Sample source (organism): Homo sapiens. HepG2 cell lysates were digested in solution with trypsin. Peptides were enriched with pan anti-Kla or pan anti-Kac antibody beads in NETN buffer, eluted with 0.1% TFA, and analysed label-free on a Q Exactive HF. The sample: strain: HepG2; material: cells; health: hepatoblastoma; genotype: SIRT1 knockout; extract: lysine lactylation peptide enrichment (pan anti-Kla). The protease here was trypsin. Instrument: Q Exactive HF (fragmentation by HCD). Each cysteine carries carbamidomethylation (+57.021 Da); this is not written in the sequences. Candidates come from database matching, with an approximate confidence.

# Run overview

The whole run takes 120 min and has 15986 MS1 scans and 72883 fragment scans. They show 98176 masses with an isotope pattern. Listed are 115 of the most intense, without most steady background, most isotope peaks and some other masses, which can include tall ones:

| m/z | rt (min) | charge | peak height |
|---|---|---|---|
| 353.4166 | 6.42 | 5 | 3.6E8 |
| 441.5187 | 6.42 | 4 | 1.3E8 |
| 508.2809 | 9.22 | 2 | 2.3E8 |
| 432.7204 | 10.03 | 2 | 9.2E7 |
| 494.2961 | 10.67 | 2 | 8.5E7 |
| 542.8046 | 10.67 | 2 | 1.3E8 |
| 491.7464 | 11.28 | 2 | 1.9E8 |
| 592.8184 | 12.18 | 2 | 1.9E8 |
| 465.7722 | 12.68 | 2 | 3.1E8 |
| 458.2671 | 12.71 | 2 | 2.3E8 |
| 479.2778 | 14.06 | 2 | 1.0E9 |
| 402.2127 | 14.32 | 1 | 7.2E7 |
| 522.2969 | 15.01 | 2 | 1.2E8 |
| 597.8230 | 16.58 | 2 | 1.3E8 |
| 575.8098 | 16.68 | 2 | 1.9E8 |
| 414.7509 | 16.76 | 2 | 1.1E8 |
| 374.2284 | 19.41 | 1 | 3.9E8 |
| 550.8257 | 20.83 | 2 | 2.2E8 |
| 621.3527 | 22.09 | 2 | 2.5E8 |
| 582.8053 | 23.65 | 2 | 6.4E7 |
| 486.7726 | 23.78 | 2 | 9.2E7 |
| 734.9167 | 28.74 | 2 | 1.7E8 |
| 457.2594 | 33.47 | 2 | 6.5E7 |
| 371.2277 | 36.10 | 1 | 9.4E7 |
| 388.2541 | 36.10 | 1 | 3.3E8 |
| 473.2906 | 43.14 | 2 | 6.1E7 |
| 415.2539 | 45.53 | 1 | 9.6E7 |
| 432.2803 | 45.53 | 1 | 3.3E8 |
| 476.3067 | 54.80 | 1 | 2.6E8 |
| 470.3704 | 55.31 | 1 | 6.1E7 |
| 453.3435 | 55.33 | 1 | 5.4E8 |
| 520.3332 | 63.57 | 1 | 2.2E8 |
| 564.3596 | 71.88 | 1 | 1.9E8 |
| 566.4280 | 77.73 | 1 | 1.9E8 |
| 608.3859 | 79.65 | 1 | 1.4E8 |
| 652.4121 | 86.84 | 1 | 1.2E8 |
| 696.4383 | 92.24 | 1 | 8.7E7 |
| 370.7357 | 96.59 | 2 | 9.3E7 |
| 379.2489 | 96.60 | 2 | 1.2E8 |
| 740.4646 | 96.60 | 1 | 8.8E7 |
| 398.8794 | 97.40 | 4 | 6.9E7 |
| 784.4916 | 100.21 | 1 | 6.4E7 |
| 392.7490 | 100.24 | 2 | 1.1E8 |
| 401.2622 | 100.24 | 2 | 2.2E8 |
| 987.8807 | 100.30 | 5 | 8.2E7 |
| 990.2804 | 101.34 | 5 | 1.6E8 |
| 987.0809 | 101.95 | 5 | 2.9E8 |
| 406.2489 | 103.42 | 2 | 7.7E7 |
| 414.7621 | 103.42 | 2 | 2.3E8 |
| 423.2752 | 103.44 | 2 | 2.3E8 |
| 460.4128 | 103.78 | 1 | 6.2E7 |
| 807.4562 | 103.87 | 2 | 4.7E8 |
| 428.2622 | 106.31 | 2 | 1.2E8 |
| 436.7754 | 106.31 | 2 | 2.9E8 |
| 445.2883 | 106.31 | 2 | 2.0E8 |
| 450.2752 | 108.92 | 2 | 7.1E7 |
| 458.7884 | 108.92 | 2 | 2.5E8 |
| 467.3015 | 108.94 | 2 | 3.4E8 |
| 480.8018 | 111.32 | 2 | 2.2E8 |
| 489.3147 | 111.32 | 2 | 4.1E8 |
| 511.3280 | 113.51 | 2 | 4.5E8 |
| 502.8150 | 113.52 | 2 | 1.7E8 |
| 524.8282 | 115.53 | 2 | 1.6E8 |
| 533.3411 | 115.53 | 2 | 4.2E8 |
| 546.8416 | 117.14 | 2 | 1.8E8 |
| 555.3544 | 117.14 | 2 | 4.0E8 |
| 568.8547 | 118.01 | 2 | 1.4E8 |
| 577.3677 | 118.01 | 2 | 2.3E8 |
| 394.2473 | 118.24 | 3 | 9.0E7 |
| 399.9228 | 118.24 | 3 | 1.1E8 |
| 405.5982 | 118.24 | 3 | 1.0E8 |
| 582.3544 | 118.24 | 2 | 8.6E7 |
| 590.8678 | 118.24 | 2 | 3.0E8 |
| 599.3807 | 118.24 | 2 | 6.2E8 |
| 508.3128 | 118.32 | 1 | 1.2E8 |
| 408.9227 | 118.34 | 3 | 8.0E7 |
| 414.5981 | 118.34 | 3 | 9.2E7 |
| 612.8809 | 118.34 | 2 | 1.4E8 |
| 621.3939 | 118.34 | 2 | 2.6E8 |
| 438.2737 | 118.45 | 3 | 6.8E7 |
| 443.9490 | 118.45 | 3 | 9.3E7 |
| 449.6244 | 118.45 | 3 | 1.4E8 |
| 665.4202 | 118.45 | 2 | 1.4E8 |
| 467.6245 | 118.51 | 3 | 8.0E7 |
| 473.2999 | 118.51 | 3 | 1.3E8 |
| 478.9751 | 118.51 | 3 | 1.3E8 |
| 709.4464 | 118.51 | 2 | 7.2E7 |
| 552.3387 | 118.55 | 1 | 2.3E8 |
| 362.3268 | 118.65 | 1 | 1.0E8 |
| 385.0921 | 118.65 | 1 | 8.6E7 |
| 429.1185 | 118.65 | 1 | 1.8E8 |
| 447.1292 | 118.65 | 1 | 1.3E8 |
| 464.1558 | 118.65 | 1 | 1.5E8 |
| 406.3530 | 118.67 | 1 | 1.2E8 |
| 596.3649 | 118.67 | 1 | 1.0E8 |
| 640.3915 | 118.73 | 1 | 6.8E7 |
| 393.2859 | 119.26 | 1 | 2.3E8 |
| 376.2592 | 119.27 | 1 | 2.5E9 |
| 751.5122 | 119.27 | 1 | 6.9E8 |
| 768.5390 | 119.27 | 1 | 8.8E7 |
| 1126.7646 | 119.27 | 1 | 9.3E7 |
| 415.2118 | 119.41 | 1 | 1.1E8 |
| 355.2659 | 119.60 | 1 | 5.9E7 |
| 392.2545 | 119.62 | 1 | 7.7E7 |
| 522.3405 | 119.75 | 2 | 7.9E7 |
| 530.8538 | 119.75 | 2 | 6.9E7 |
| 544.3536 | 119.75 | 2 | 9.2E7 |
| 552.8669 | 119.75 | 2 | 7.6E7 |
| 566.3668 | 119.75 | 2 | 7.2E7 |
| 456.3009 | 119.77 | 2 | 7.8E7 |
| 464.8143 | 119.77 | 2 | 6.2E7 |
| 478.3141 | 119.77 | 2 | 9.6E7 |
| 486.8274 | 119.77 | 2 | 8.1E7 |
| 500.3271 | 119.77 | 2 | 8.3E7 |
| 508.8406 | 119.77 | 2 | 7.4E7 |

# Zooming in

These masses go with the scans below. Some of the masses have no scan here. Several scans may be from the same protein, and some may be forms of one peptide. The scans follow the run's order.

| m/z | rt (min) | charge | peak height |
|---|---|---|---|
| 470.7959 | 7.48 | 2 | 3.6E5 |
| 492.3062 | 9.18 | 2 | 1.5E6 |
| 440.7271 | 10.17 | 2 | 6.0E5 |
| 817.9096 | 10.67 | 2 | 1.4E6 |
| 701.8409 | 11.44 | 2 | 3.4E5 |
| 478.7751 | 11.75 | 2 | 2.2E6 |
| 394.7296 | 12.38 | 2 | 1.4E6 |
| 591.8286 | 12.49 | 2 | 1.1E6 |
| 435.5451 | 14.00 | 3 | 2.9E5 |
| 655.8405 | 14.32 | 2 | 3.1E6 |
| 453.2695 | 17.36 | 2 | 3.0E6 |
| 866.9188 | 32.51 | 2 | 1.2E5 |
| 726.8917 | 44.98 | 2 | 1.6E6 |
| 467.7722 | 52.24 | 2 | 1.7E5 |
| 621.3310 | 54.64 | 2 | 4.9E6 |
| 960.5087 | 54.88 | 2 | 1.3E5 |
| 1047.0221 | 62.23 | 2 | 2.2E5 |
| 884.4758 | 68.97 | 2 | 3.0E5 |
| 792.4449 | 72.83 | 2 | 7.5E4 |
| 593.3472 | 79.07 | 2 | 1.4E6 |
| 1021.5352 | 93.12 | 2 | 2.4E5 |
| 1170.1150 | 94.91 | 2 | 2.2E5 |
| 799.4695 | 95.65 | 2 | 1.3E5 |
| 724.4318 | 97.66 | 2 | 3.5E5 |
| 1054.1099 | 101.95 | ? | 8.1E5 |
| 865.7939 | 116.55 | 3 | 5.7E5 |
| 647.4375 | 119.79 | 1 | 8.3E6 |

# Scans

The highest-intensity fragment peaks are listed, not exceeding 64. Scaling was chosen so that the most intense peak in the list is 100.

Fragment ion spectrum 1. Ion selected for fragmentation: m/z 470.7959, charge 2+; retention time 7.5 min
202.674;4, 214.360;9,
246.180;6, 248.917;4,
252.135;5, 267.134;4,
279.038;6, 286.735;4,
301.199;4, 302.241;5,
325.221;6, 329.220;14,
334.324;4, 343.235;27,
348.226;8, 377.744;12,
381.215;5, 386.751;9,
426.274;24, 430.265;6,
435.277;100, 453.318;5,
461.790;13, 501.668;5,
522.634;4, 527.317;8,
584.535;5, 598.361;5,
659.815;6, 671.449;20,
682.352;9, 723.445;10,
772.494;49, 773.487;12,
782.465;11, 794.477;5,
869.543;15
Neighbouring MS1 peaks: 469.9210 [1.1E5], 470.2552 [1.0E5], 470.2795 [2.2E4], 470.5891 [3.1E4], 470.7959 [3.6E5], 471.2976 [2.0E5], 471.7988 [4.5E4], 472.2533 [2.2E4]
Suggested sequence: K[+72.0211]PKATPVK
Posterior probability: 85%
Other candidates: -
From: Histone H1.0 (H1-0, P07305)
Fragment annotation: 343.24 y3; 426.27 b3; 461.79 prec-H2O 2+; 723.45 y7-NH3; 246.18 y2; 794.48 b7; 598.36 b5

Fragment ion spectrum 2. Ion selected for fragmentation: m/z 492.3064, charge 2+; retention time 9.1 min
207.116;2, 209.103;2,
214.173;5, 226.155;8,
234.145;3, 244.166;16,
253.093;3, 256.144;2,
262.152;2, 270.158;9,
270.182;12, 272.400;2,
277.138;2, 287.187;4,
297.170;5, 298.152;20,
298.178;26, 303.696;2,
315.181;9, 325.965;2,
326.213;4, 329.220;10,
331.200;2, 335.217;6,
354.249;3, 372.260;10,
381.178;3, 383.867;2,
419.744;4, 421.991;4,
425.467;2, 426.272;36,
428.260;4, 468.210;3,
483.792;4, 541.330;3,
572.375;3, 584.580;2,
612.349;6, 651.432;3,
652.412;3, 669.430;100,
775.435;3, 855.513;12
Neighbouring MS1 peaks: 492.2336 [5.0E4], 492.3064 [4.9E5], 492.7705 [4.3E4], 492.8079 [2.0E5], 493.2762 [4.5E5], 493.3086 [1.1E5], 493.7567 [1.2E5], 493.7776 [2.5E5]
Suggested sequence: KWPK[+72.0211]KPK
Posterior probability: 75%
Other candidates: -
From: Ribosomal L1 domain-containing protein 1 (RSL1D1, O76021), if the peptide is right
Fragment annotation: 669.43 y5; 426.27 int(PK[+72.0211]K); 298.18 int(PK[+72.0211]); 298.15 b2-NH3; 244.17 y2; 270.18 int(PK[+72.0211]-CO); 855.51 y6; 329.22 int(K[+72.0211]K); 372.26 y3; 315.18 b2; 226.16 y2-H2O; 612.35 b4; 335.22 y5 2+; 297.17 b2-H2O; 483.79 prec-NH3 2+; 428.26 y6 2+; 419.74 y6-NH3 2+; 287.19 a2; 572.38 y4; 354.25 y3-H2O

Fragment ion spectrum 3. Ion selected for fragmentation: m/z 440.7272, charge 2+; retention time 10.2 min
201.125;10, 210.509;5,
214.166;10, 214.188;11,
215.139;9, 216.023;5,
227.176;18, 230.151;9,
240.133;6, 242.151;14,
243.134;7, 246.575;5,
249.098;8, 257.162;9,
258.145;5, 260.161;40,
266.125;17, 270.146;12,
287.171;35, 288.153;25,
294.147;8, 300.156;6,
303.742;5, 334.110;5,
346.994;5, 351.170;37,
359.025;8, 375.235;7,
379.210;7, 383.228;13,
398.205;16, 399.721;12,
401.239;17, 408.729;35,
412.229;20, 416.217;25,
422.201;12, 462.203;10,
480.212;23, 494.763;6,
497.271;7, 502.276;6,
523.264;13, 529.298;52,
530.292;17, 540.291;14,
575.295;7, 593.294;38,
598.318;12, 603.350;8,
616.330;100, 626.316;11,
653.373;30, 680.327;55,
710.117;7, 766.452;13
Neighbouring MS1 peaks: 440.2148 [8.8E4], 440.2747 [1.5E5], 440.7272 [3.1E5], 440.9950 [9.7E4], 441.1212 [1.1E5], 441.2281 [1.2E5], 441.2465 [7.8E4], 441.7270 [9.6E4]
Suggested sequence: K[+72.0211]SLEGM[+15.9949]K
Posterior probability: 90%
Other candidates: -
From: Suppressor of SWI4 1 homolog (PPAN, Q9NQ55)
Fragment annotation: 616.33 y6-CH4SO; 680.33 y6; 529.30 y5-CH4SO; 260.16 a2; 593.29 y5; 351.17 y3; 408.73 prec-CH4SO 2+; 287.17 y3-CH4SO; 288.15 b2; 480.21 y4; 401.24 b3; 383.23 b3-H2O; 270.15 b2-H2O; 462.20 y4-H2O; 230.15 y2-CH4SO; 294.15 y2; 300.16 int(LEG)

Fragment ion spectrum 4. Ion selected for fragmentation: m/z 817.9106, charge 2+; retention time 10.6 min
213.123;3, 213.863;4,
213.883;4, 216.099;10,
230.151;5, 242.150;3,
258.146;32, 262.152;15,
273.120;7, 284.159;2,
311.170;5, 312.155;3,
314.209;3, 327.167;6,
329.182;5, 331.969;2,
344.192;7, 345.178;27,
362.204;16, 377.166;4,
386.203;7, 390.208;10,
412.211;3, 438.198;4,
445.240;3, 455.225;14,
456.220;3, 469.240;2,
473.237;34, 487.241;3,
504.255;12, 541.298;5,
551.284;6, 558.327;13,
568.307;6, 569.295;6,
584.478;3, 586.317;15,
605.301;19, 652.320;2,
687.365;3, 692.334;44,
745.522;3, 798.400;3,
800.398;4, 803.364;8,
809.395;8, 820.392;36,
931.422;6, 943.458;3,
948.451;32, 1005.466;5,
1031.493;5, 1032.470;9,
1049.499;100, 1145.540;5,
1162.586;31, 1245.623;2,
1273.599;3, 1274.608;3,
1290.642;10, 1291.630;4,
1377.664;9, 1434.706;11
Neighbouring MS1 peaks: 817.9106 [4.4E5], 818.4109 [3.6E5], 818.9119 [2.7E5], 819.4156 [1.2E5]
Suggested sequence: K[+72.0211]GSQITQQSTNQSR
Posterior probability: 90%
Other candidates: -
From: Cyclin-dependent kinase 9 (CDK9, P50750)
Fragment annotation: 1049.50 y9; 692.33 y6; 820.39 y7; 473.24 b4; 258.15 b2; 948.45 y8; 1162.59 y10; 345.18 b3; 605.30 y5; 262.15 y2; 586.32 b5; 455.23 b4-H2O; 558.33 a5; 504.26 y4; 1434.71 y13; 216.10 int(SQ); 1290.64 y11; 390.21 y3; 1377.66 y12; 1032.47 y9-NH3; 803.36 y7-NH3; 809.40 prec-NH3 2+; 273.12 int(GSQ); 386.20 int(GSQI); 568.31 b5-H2O; 569.30 b5-NH3; 931.42 y8-NH3; 327.17 b3-H2O; 329.18 int(SQI); 230.15 a2; 311.17 int(SQI-H2O); 1031.49 y9-H2O; 445.24 a4; 687.37 b6; 798.40 b7-NH3; 242.15 int(QI)

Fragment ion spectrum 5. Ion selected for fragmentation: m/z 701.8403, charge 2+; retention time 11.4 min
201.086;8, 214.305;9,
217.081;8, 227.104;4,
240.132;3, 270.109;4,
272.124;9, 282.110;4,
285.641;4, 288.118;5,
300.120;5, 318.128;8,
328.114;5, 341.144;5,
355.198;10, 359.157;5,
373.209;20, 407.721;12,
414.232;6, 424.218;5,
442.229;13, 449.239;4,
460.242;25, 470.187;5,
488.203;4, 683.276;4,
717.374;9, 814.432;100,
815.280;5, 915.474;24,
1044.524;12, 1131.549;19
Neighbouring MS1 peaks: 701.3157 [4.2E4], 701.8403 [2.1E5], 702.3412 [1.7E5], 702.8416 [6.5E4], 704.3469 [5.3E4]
Suggested sequence: AAESETPGK[+72.0211]SPEK
Posterior probability: 75%
Other candidates: -
From: Ribosomal L1 domain-containing protein 1 (RSL1D1, O76021), if the peptide is right
Fragment annotation: 814.43 y7; 460.24 y4; 915.47 y8; 373.21 y3; 1131.55 y10; 442.23 y4-H2O; 1044.52 y9; 407.72 y7 2+; 355.20 y3-H2O; 717.37 y6; 272.12 b3; 217.08 int(ES); 318.13 int(SET); 201.09 int(AE); 359.16 b4; 300.12 int(SET-H2O); 341.14 b4-H2O; 288.12 int(AES); 470.19 b5-H2O; 270.11 int(AES-H2O); 227.10 int(PE); 488.20 b5; 449.24 y8-H2O 2+

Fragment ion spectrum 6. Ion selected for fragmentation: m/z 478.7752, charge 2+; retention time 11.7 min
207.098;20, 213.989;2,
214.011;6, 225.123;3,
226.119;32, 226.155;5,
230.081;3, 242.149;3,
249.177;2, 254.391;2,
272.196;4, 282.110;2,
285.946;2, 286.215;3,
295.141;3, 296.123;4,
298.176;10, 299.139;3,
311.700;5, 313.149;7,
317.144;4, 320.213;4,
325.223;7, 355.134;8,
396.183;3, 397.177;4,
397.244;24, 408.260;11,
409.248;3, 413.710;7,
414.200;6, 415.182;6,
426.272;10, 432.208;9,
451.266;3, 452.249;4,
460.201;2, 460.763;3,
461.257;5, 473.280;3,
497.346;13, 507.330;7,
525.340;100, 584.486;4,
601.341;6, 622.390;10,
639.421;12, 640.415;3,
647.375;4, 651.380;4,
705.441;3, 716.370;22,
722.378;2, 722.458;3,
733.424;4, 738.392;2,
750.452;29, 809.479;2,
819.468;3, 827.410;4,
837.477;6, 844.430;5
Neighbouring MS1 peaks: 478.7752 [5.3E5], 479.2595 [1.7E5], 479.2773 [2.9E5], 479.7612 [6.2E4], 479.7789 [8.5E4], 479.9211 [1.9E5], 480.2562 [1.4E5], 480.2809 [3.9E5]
Suggested sequence: KPK[+72.0211]VPQST
Posterior probability: 70%
Other candidates: K[+72.0211]PKVPQST [5%]
Same sequence; the site is what is uncertain.
From: Ribosomal L1 domain-containing protein 1 (RSL1D1, O76021), if the peptide is right
Fragment annotation under the best match: 525.34 b4; 226.12 int(PQ); 750.45 b6; 397.24 int(PK[+72.0211]V); 207.10 y2; 497.35 a4; 408.26 b3-H2O; 622.39 b5; 298.18 int(PK[+72.0211]); 426.27 b3; 432.21 y4; 507.33 b4-H2O; 313.15 int(PQS); 837.48 b7; 415.18 y4-NH3; 414.20 y4-H2O; 226.16 b2; 311.70 b5 2+; 733.42 b6-NH3; 317.14 y3-H2O; 295.14 int(PQS-H2O); 722.46 a6; 819.47 b7-H2O; 409.25 b3-NH3

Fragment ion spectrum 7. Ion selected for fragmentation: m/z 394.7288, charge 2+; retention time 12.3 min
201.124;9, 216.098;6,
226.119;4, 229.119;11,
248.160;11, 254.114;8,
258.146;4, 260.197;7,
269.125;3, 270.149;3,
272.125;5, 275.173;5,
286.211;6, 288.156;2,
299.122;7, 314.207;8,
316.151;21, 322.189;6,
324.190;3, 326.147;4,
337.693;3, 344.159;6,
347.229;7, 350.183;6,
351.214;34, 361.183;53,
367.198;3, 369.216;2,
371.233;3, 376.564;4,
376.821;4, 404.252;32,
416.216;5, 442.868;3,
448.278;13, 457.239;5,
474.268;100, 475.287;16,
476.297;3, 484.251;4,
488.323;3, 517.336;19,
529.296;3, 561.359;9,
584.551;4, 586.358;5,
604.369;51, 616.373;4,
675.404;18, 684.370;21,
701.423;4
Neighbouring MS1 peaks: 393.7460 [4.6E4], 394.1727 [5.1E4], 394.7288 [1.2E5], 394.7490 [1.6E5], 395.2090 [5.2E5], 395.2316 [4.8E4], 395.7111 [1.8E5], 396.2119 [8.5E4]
Suggested sequence: SPSLGK[+72.0211]K
Posterior probability: 60%
Other candidates: SPSLGKK[+72.0211] [15%]
Same sequence; the site is what is uncertain.
From: Ribosomal L1 domain-containing protein 1 (RSL1D1, O76021), if the peptide is right
Fragment annotation under the best match: 604.37 y5; 351.21 y6 2+; 404.25 y3; 517.34 y4; 254.11 b3-H2O; 347.23 y2; 586.36 y5-H2O; 272.13 b3; 258.15 int(SLG); 701.42 y6; 371.23 int(LGK[+72.0211]); 367.20 b4-H2O

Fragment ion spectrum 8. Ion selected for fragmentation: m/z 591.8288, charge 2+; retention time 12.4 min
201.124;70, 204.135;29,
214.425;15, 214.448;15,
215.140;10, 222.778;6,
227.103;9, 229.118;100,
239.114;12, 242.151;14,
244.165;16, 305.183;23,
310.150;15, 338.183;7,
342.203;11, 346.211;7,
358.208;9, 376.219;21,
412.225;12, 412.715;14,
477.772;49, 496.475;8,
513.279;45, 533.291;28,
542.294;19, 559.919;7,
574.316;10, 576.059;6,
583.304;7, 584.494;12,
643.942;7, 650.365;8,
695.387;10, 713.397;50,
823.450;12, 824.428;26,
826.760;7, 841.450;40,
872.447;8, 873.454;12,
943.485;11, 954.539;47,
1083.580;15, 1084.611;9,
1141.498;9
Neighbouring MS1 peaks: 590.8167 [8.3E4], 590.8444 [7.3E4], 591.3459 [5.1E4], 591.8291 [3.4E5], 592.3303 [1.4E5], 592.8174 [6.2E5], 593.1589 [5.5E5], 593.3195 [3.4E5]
Suggested sequence: VEIQK[+72.0211]HATGK
Posterior probability: 75%
Other candidates: -
From: Ribosomal L1 domain-containing protein 1 (RSL1D1, O76021), if the peptide is right
Fragment annotation: 229.12 b2; 201.12 a2; 713.40 y6; 477.77 y8 2+; 954.54 y8; 513.28 y5; 841.45 y7; 204.14 y2; 533.29 y9-H2O 2+; 824.43 y7-NH3; 305.18 y3; 376.22 y4; 542.29 y9 2+; 310.15 int(HAT); 1083.58 y9; 412.72 y7-NH3 2+; 242.15 int(IQ); 412.23 y7-H2O 2+; 823.45 y7-H2O; 342.20 b3; 695.39 y6-H2O; 358.21 y4-H2O; 338.18 int(K[+72.0211]H)

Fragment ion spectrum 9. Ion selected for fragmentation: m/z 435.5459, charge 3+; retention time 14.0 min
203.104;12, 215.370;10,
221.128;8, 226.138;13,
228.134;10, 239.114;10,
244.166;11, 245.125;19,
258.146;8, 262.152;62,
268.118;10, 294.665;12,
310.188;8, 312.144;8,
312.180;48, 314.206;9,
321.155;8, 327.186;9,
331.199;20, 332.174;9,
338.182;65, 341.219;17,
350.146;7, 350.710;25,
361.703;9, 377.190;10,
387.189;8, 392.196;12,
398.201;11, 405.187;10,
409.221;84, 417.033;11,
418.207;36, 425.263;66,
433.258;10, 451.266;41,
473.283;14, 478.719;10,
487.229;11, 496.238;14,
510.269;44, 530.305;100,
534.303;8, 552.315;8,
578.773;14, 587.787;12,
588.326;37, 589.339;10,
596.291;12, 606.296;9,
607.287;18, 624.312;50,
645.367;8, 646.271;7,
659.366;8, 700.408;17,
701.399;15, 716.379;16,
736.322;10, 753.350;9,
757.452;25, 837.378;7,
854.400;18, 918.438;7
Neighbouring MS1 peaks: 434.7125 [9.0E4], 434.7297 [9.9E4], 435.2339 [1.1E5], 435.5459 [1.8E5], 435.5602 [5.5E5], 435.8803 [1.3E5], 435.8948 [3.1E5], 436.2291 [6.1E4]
Suggested sequence: K[+72.0211]GESDGAYIHR
Posterior probability: 90%
Other candidates: -
From: Coiled-coil domain-containing protein 137 (CCDC137, Q6PK04)
Fragment annotation: 425.26 y3; 312.18 y2; 588.33 y4; 716.38 y6; 294.67 y4 2+; 659.37 y5; 387.19 b3; 258.15 b2; 646.27 b6; 918.44 y8; 350.15 b7-H2O 2+

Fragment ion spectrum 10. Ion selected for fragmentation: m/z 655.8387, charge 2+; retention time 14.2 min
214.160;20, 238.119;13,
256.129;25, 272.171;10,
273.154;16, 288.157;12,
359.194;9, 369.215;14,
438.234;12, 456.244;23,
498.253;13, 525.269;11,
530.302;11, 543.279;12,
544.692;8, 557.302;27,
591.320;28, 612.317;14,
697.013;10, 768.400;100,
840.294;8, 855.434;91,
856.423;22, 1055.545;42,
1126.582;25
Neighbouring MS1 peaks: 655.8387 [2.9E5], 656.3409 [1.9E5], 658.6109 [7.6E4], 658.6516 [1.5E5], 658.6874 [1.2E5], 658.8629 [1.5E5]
Suggested sequence: SPAK[+72.0211]SPNPSTPR
Posterior probability: 75%
Other candidates: -
From: Ribosomal L1 domain-containing protein 1 (RSL1D1, O76021), if the peptide is right
Fragment annotation: 768.40 y7; 855.43 y8; 1055.55 y9; 557.30 y5; 1126.58 y10; 256.13 b3; 456.24 b4; 612.32 y11 2+; 369.22 int(PAK[+72.0211]); 238.12 b3-H2O; 288.16 int(K[+72.0211]S); 543.28 b5; 438.23 b4-H2O; 525.27 b5-H2O; 272.17 y2; 359.19 int(AK[+72.0211]S)

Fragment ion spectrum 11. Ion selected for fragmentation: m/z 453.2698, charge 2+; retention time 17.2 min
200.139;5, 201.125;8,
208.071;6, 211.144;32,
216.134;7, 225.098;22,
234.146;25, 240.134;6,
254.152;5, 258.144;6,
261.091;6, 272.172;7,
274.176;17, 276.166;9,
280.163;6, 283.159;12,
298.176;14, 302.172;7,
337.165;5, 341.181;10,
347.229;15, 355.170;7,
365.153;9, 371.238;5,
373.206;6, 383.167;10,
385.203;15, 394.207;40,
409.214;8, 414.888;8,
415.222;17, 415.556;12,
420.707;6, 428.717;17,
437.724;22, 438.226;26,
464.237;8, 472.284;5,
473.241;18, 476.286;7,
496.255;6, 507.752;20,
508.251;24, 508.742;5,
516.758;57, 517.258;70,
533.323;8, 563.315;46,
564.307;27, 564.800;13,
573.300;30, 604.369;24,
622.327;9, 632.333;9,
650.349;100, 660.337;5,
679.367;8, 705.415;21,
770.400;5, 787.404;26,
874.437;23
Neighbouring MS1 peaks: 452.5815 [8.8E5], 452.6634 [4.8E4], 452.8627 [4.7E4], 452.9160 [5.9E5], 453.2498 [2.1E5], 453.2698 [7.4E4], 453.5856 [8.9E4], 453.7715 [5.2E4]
Suggested sequence: K[+72.0211]TASVLSK
Posterior probability: 40%
Other candidates: -
From: Ribosomal L1 domain-containing protein 1 (RSL1D1, O76021), if the peptide is right
Fragment annotation: 234.15 y2; 604.37 y6; 705.42 y7; 274.18 a2; 347.23 y3; 533.32 y5; 302.17 b2; 216.13 y2-H2O; 280.16 b5 2+; 373.21 b3

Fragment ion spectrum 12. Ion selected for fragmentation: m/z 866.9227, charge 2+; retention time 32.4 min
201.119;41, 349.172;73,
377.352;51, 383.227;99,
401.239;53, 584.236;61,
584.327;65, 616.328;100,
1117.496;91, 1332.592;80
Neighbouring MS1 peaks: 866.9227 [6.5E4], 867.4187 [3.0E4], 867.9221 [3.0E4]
Suggested sequence: LSK[+72.0211]SQGGEEEGPLSDK
Posterior probability: 40%
Other candidates: -
From: Repressor of RNA polymerase III transcription MAF1 homolog (MAF1, Q9H063), if the peptide is right
Fragment annotation: 616.33 b5; 383.23 b3-H2O; 1117.50 b10; 1332.59 y13; 349.17 y3; 401.24 b3

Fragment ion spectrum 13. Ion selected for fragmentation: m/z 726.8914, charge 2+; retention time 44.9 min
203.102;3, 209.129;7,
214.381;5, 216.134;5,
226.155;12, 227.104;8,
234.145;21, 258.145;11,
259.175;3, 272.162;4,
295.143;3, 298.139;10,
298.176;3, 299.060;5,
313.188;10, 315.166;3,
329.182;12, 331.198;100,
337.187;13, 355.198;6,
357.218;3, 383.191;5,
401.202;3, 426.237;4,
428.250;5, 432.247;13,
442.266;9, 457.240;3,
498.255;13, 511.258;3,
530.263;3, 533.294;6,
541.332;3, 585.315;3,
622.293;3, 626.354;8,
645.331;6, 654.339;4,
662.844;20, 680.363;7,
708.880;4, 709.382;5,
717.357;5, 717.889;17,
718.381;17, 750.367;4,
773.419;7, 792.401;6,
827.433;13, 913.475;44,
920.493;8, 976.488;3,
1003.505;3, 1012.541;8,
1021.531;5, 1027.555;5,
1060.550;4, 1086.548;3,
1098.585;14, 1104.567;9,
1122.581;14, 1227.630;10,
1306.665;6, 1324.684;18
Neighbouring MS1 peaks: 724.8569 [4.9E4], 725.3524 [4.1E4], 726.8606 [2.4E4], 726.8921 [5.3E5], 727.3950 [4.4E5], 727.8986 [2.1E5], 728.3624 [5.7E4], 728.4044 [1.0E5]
Suggested sequence: KPEAK[+72.0211]FFTTPSK
Posterior probability: 75%
Other candidates: -
From: Ribosomal L1 domain-containing protein 1 (RSL1D1, O76021), if the peptide is right
Fragment annotation: 331.20 y3; 234.15 y2; 662.84 y11 2+; 1324.68 y11; 717.89 prec-H2O 2+; 718.38 prec-NH3 2+; 1098.59 y9; 1122.58 b9; 498.26 int(PEAK[+72.0211]); 827.43 y7; 432.25 y4; 337.19 b3-H2O; 226.16 b2; 1227.63 y10; 313.19 y3-H2O; 298.14 int(PEA); 1104.57 b9-H2O; 920.49 b7; 626.35 b5; 227.10 int(PE); 680.36 y6; 209.13 b2-NH3; 773.42 b6; 645.33 b11-NH3 2+; 355.20 b3; 533.29 y5; 1306.67 b11; 1027.56 y8; 383.19 int(EAK[+72.0211]-H2O); 216.13 y2-H2O; 1021.53 b8; 654.34 y11-NH3 2+; 426.24 b4; 272.16 int(AK[+72.0211]); 295.14 int(FF); 401.20 int(EAK[+72.0211]); 203.10 int(TT)

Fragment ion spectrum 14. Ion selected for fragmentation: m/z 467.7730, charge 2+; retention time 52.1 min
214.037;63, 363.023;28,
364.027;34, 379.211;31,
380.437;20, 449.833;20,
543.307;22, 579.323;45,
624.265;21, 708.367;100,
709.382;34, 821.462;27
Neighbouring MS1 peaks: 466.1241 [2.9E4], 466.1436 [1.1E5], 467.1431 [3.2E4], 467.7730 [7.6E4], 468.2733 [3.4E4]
Suggested sequence: LLEK[+72.0211]FGR
Posterior probability: 90%
Other candidates: -
From: LIM domain-containing protein ajuba (AJUBA, Q96IF1)
Fragment annotation: 708.37 y5; 579.32 y4; 379.21 y3; 821.46 y6

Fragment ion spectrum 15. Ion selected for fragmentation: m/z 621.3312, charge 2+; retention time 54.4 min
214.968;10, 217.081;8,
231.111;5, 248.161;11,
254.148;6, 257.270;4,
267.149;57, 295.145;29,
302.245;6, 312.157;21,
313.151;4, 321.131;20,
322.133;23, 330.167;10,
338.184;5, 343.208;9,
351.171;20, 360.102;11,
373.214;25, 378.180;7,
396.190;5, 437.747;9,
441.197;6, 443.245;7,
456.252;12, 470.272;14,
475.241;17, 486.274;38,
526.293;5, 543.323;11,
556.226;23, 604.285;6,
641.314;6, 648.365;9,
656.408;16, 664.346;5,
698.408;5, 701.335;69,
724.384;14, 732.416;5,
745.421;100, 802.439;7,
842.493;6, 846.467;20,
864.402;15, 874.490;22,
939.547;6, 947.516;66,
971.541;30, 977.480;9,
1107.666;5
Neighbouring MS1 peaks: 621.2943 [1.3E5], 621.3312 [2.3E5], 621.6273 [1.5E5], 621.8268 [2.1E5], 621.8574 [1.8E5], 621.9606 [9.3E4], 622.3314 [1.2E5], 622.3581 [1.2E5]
Suggested sequence: FFTTPSK[+72.0211]SVR
Posterior probability: 40%
Other candidates: -
From: Ribosomal L1 domain-containing protein 1 (RSL1D1, O76021), if the peptide is right
Fragment annotation: 745.42 y6; 947.52 y8; 267.15 a2; 295.15 b2; 373.21 y6 2+; 846.47 y7; 543.32 y4-H2O; 343.21 y3-H2O; 648.37 y5; 378.18 b3-H2O; 396.19 b3

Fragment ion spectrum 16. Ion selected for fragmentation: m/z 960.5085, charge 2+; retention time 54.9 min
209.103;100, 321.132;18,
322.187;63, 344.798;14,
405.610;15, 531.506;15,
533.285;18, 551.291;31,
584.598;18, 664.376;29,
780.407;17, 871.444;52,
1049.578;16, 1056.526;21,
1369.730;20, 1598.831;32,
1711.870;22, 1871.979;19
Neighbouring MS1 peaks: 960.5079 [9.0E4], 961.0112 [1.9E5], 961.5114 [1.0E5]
Suggested sequence: AHLGTALK[+72.0211]ANPFGGASHAK
Posterior probability: 40%
Other candidates: -
From: Small ribosomal subunit protein uS12 (RPS23, P62266), if the peptide is right
Fragment annotation: 209.10 b2; 322.19 b3; 871.44 y9; 1598.83 y16; 551.29 b6; 664.38 b7; 1056.53 y11; 1369.73 y13; 533.29 b6-H2O; 1049.58 b10

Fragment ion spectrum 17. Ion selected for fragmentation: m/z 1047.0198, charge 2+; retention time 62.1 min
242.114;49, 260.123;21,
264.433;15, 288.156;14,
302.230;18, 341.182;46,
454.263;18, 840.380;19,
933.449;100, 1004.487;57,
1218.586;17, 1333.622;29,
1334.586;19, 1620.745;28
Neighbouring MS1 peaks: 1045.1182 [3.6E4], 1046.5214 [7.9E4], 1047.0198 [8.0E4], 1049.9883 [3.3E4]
Suggested sequence: TASVLSK[+72.0211]DDVAPESGDTTVK selected as M+1
Posterior probability: 40%
Other candidates: -
From: Ribosomal L1 domain-containing protein 1 (RSL1D1, O76021), if the peptide is right
Fragment annotation: 933.45 y9; 1004.49 y10; 242.11 b3-H2O; 341.18 b4-H2O; 1333.62 y13; 1620.75 y15; 260.12 b3; 454.26 b5-H2O; 1218.59 y12; 288.16 int(SK[+72.0211])

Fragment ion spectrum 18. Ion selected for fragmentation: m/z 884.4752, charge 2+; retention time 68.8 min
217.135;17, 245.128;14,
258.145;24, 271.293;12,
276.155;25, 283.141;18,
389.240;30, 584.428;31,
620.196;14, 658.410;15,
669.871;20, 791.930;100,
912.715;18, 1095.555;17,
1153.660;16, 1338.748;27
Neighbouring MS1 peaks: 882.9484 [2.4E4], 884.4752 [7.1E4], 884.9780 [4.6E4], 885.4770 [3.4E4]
Suggested sequence: ANPFGGASHAK[+72.0211]GIVLEK
Posterior probability: 40%
Other candidates: -
From: Small ribosomal subunit protein uS12 (RPS23, P62266), if the peptide is right
Fragment annotation: 791.93 y15 2+; 389.24 y3; 1338.75 y13; 276.16 y2; 258.15 y2-H2O; 669.87 y13 2+; 283.14 b3; 217.14 int(PF-CO); 1153.66 y10; 658.41 y6; 245.13 int(PF)

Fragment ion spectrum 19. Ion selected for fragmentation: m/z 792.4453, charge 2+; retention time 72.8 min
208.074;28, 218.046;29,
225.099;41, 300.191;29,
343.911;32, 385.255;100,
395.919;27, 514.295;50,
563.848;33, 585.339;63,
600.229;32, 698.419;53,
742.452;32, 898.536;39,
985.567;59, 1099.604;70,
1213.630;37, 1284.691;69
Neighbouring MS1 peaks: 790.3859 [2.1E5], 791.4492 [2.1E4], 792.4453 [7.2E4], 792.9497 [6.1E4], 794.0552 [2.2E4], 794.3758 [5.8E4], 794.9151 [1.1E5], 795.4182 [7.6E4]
Suggested sequence: SVLGQNSK[+72.0211]LAEPLR
Posterior probability: 90%
Other candidates: -
From: Outer kinetochore KNL1 complex subunit KNL1 (KNL1, Q8NG31)
Fragment annotation: 385.26 y3; 1099.60 y9; 1284.69 y11; 585.34 y5; 985.57 y8; 698.42 y6; 514.30 y4; 898.54 y7; 300.19 b3

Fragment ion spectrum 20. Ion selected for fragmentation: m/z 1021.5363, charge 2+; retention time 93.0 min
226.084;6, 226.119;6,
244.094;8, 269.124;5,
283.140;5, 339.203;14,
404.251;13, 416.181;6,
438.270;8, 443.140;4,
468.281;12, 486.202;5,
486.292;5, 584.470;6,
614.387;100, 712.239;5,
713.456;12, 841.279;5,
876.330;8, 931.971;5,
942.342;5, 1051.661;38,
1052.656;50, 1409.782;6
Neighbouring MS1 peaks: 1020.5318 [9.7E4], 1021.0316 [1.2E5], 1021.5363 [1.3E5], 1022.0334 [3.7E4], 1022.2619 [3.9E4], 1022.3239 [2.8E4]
Suggested sequence: ATNESEDEIPQLVPIGK[+72.0211]K selected as M+2
Posterior probability: 40%
Other candidates: -
From: Ribosomal L1 domain-containing protein 1 (RSL1D1, O76021), if the peptide is right
Fragment annotation: 614.39 y5; 1052.66 y9 M+1; 1051.66 y9; 339.20 int(IPQ); 404.25 y3; 468.28 int(PIGK[+72.0211]); 713.46 y6; 244.09 int(NE); 876.33 b8; 226.08 int(NE-H2O); 416.18 b4; 226.12 int(PQ); 269.12 b3-H2O

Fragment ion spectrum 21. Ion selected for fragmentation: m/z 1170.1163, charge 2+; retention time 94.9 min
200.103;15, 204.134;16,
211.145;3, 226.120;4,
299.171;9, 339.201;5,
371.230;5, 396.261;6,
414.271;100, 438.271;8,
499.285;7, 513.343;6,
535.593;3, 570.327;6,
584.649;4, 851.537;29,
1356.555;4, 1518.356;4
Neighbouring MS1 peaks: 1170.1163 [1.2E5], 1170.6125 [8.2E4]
Suggested sequence: AQVK[+72.0211]ATNESEDEIPQLVPIGK selected as M+1
Posterior probability: 40%
Other candidates: -
From: Ribosomal L1 domain-containing protein 1 (RSL1D1, O76021), if the peptide is right
Fragment annotation: 414.27 y4; 851.54 y8; 204.13 y2; 200.10 b2; 299.17 b3; 438.27 int(PQLV); 499.29 b4; 396.26 y4-H2O; 570.33 b5; 513.34 y5; 371.23 int(VK[+72.0211]A); 339.20 int(IPQ); 226.12 int(PQ); 211.15 int(IP)

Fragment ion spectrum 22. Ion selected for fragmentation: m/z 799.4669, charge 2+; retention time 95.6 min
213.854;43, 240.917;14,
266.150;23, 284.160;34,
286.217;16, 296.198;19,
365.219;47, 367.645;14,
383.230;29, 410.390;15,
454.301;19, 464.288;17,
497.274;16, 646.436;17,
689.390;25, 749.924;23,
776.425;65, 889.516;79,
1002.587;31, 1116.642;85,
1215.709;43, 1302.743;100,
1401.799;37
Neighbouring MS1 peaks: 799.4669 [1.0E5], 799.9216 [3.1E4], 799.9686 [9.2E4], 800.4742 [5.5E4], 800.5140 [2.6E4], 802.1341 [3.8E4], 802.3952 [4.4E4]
Suggested sequence: VPVSVNLLSK[+72.0211]NLSR
Posterior probability: 75%
Other candidates: -
From: Ribosomal L1 domain-containing protein 1 (RSL1D1, O76021), if the peptide is right
Fragment annotation: 1302.74 y11; 1116.64 y9; 889.52 y7; 776.43 y6; 365.22 b4-H2O; 1215.71 y10; 1401.80 y12; 284.16 int(PVS); 1002.59 y8; 383.23 b4; 689.39 y5; 749.92 y13 2+; 266.15 int(PVS-H2O); 296.20 b3; 464.29 b5-H2O; 497.27 int(PVSVN)

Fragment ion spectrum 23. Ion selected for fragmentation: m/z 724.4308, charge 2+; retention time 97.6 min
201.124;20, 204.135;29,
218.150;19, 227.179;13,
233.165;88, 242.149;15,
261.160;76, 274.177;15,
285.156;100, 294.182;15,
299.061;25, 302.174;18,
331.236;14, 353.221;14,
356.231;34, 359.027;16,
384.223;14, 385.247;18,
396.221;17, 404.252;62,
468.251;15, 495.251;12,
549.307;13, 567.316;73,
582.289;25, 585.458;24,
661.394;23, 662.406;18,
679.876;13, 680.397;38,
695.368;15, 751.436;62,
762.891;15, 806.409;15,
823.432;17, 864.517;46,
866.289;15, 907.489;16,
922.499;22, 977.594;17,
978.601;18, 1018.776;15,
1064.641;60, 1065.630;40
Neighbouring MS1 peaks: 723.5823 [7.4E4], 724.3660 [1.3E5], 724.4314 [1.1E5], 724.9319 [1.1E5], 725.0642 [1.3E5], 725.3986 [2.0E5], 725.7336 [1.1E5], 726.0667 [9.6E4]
Suggested sequence: VANVSLLALYK[+72.0211]GK
Posterior probability: 75%
Other candidates: -
From: Small ribosomal subunit protein uS12 (RPS23, P62266), if the peptide is right
Fragment annotation: 285.16 b3; 567.32 y4; 751.44 y6; 404.25 y3; 1064.64 y9; 864.52 y7; 680.40 y5; 356.23 a4; 204.14 y2; 201.12 int(SL); 385.25 int(SLLA); 978.60 y8 M+1; 977.59 y8; 384.22 b4; 549.31 y4-H2O

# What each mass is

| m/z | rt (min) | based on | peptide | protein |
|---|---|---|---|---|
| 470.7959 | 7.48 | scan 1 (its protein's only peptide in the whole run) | K[+72.0211]PKATPVK | H1-0 (rests on one peptide) |
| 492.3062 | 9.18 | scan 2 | KWPK[+72.0211]KPK (uncertain) | RSL1D1, if the peptide is right |
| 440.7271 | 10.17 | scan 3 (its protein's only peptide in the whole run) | K[+72.0211]SLEGM[+15.9949]K | PPAN (rests on one peptide) |
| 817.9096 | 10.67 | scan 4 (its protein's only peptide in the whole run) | K[+72.0211]GSQITQQSTNQSR | CDK9 (rests on one peptide) |
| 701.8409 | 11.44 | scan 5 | AAESETPGK[+72.0211]SPEK (uncertain) | RSL1D1, if the peptide is right |
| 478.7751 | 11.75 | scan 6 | KPK[+72.0211]VPQST (uncertain) | RSL1D1, if the peptide is right |
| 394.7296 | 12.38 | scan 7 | SPSLGK[+72.0211]K (uncertain) | RSL1D1, if the peptide is right |
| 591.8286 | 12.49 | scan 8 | VEIQK[+72.0211]HATGK (uncertain) | RSL1D1, if the peptide is right |
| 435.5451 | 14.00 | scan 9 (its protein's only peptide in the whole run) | K[+72.0211]GESDGAYIHR | CCDC137 (rests on one peptide) |
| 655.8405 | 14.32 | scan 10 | SPAK[+72.0211]SPNPSTPR (uncertain) | RSL1D1, if the peptide is right |
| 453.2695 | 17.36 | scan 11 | K[+72.0211]TASVLSK (only a guess) | RSL1D1, if the peptide is right |
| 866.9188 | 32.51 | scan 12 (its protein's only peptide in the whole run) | LSK[+72.0211]SQGGEEEGPLSDK (only a guess) | MAF1, if the peptide is right (rests on one peptide) |
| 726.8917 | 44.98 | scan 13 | KPEAK[+72.0211]FFTTPSK (uncertain) | RSL1D1, if the peptide is right |
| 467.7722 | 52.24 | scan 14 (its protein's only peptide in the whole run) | LLEK[+72.0211]FGR | AJUBA (rests on one peptide) |
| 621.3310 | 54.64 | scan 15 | FFTTPSK[+72.0211]SVR (only a guess) | RSL1D1, if the peptide is right |
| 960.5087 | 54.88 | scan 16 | AHLGTALK[+72.0211]ANPFGGASHAK (only a guess) | RPS23, if the peptide is right |
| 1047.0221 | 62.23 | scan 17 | TASVLSK[+72.0211]DDVAPESGDTTVK selected as M+1 (only a guess) | RSL1D1, if the peptide is right |
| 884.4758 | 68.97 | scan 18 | ANPFGGASHAK[+72.0211]GIVLEK (only a guess) | RPS23, if the peptide is right |
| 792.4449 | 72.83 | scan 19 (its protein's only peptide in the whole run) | SVLGQNSK[+72.0211]LAEPLR | KNL1 (rests on one peptide) |
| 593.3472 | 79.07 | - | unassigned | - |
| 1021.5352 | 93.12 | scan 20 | ATNESEDEIPQLVPIGK[+72.0211]K selected as M+2 (only a guess) | RSL1D1, if the peptide is right |
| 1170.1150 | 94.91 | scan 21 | AQVK[+72.0211]ATNESEDEIPQLVPIGK selected as M+1 (only a guess) | RSL1D1, if the peptide is right |
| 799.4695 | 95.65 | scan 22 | VPVSVNLLSK[+72.0211]NLSR (uncertain) | RSL1D1, if the peptide is right |
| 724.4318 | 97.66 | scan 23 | VANVSLLALYK[+72.0211]GK (uncertain) | RPS23, if the peptide is right |
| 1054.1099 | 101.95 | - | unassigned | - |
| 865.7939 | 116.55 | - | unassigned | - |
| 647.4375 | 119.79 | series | likely a PEG-type polymer or detergent, in a series 44.026 Da apart in neutral mass | - |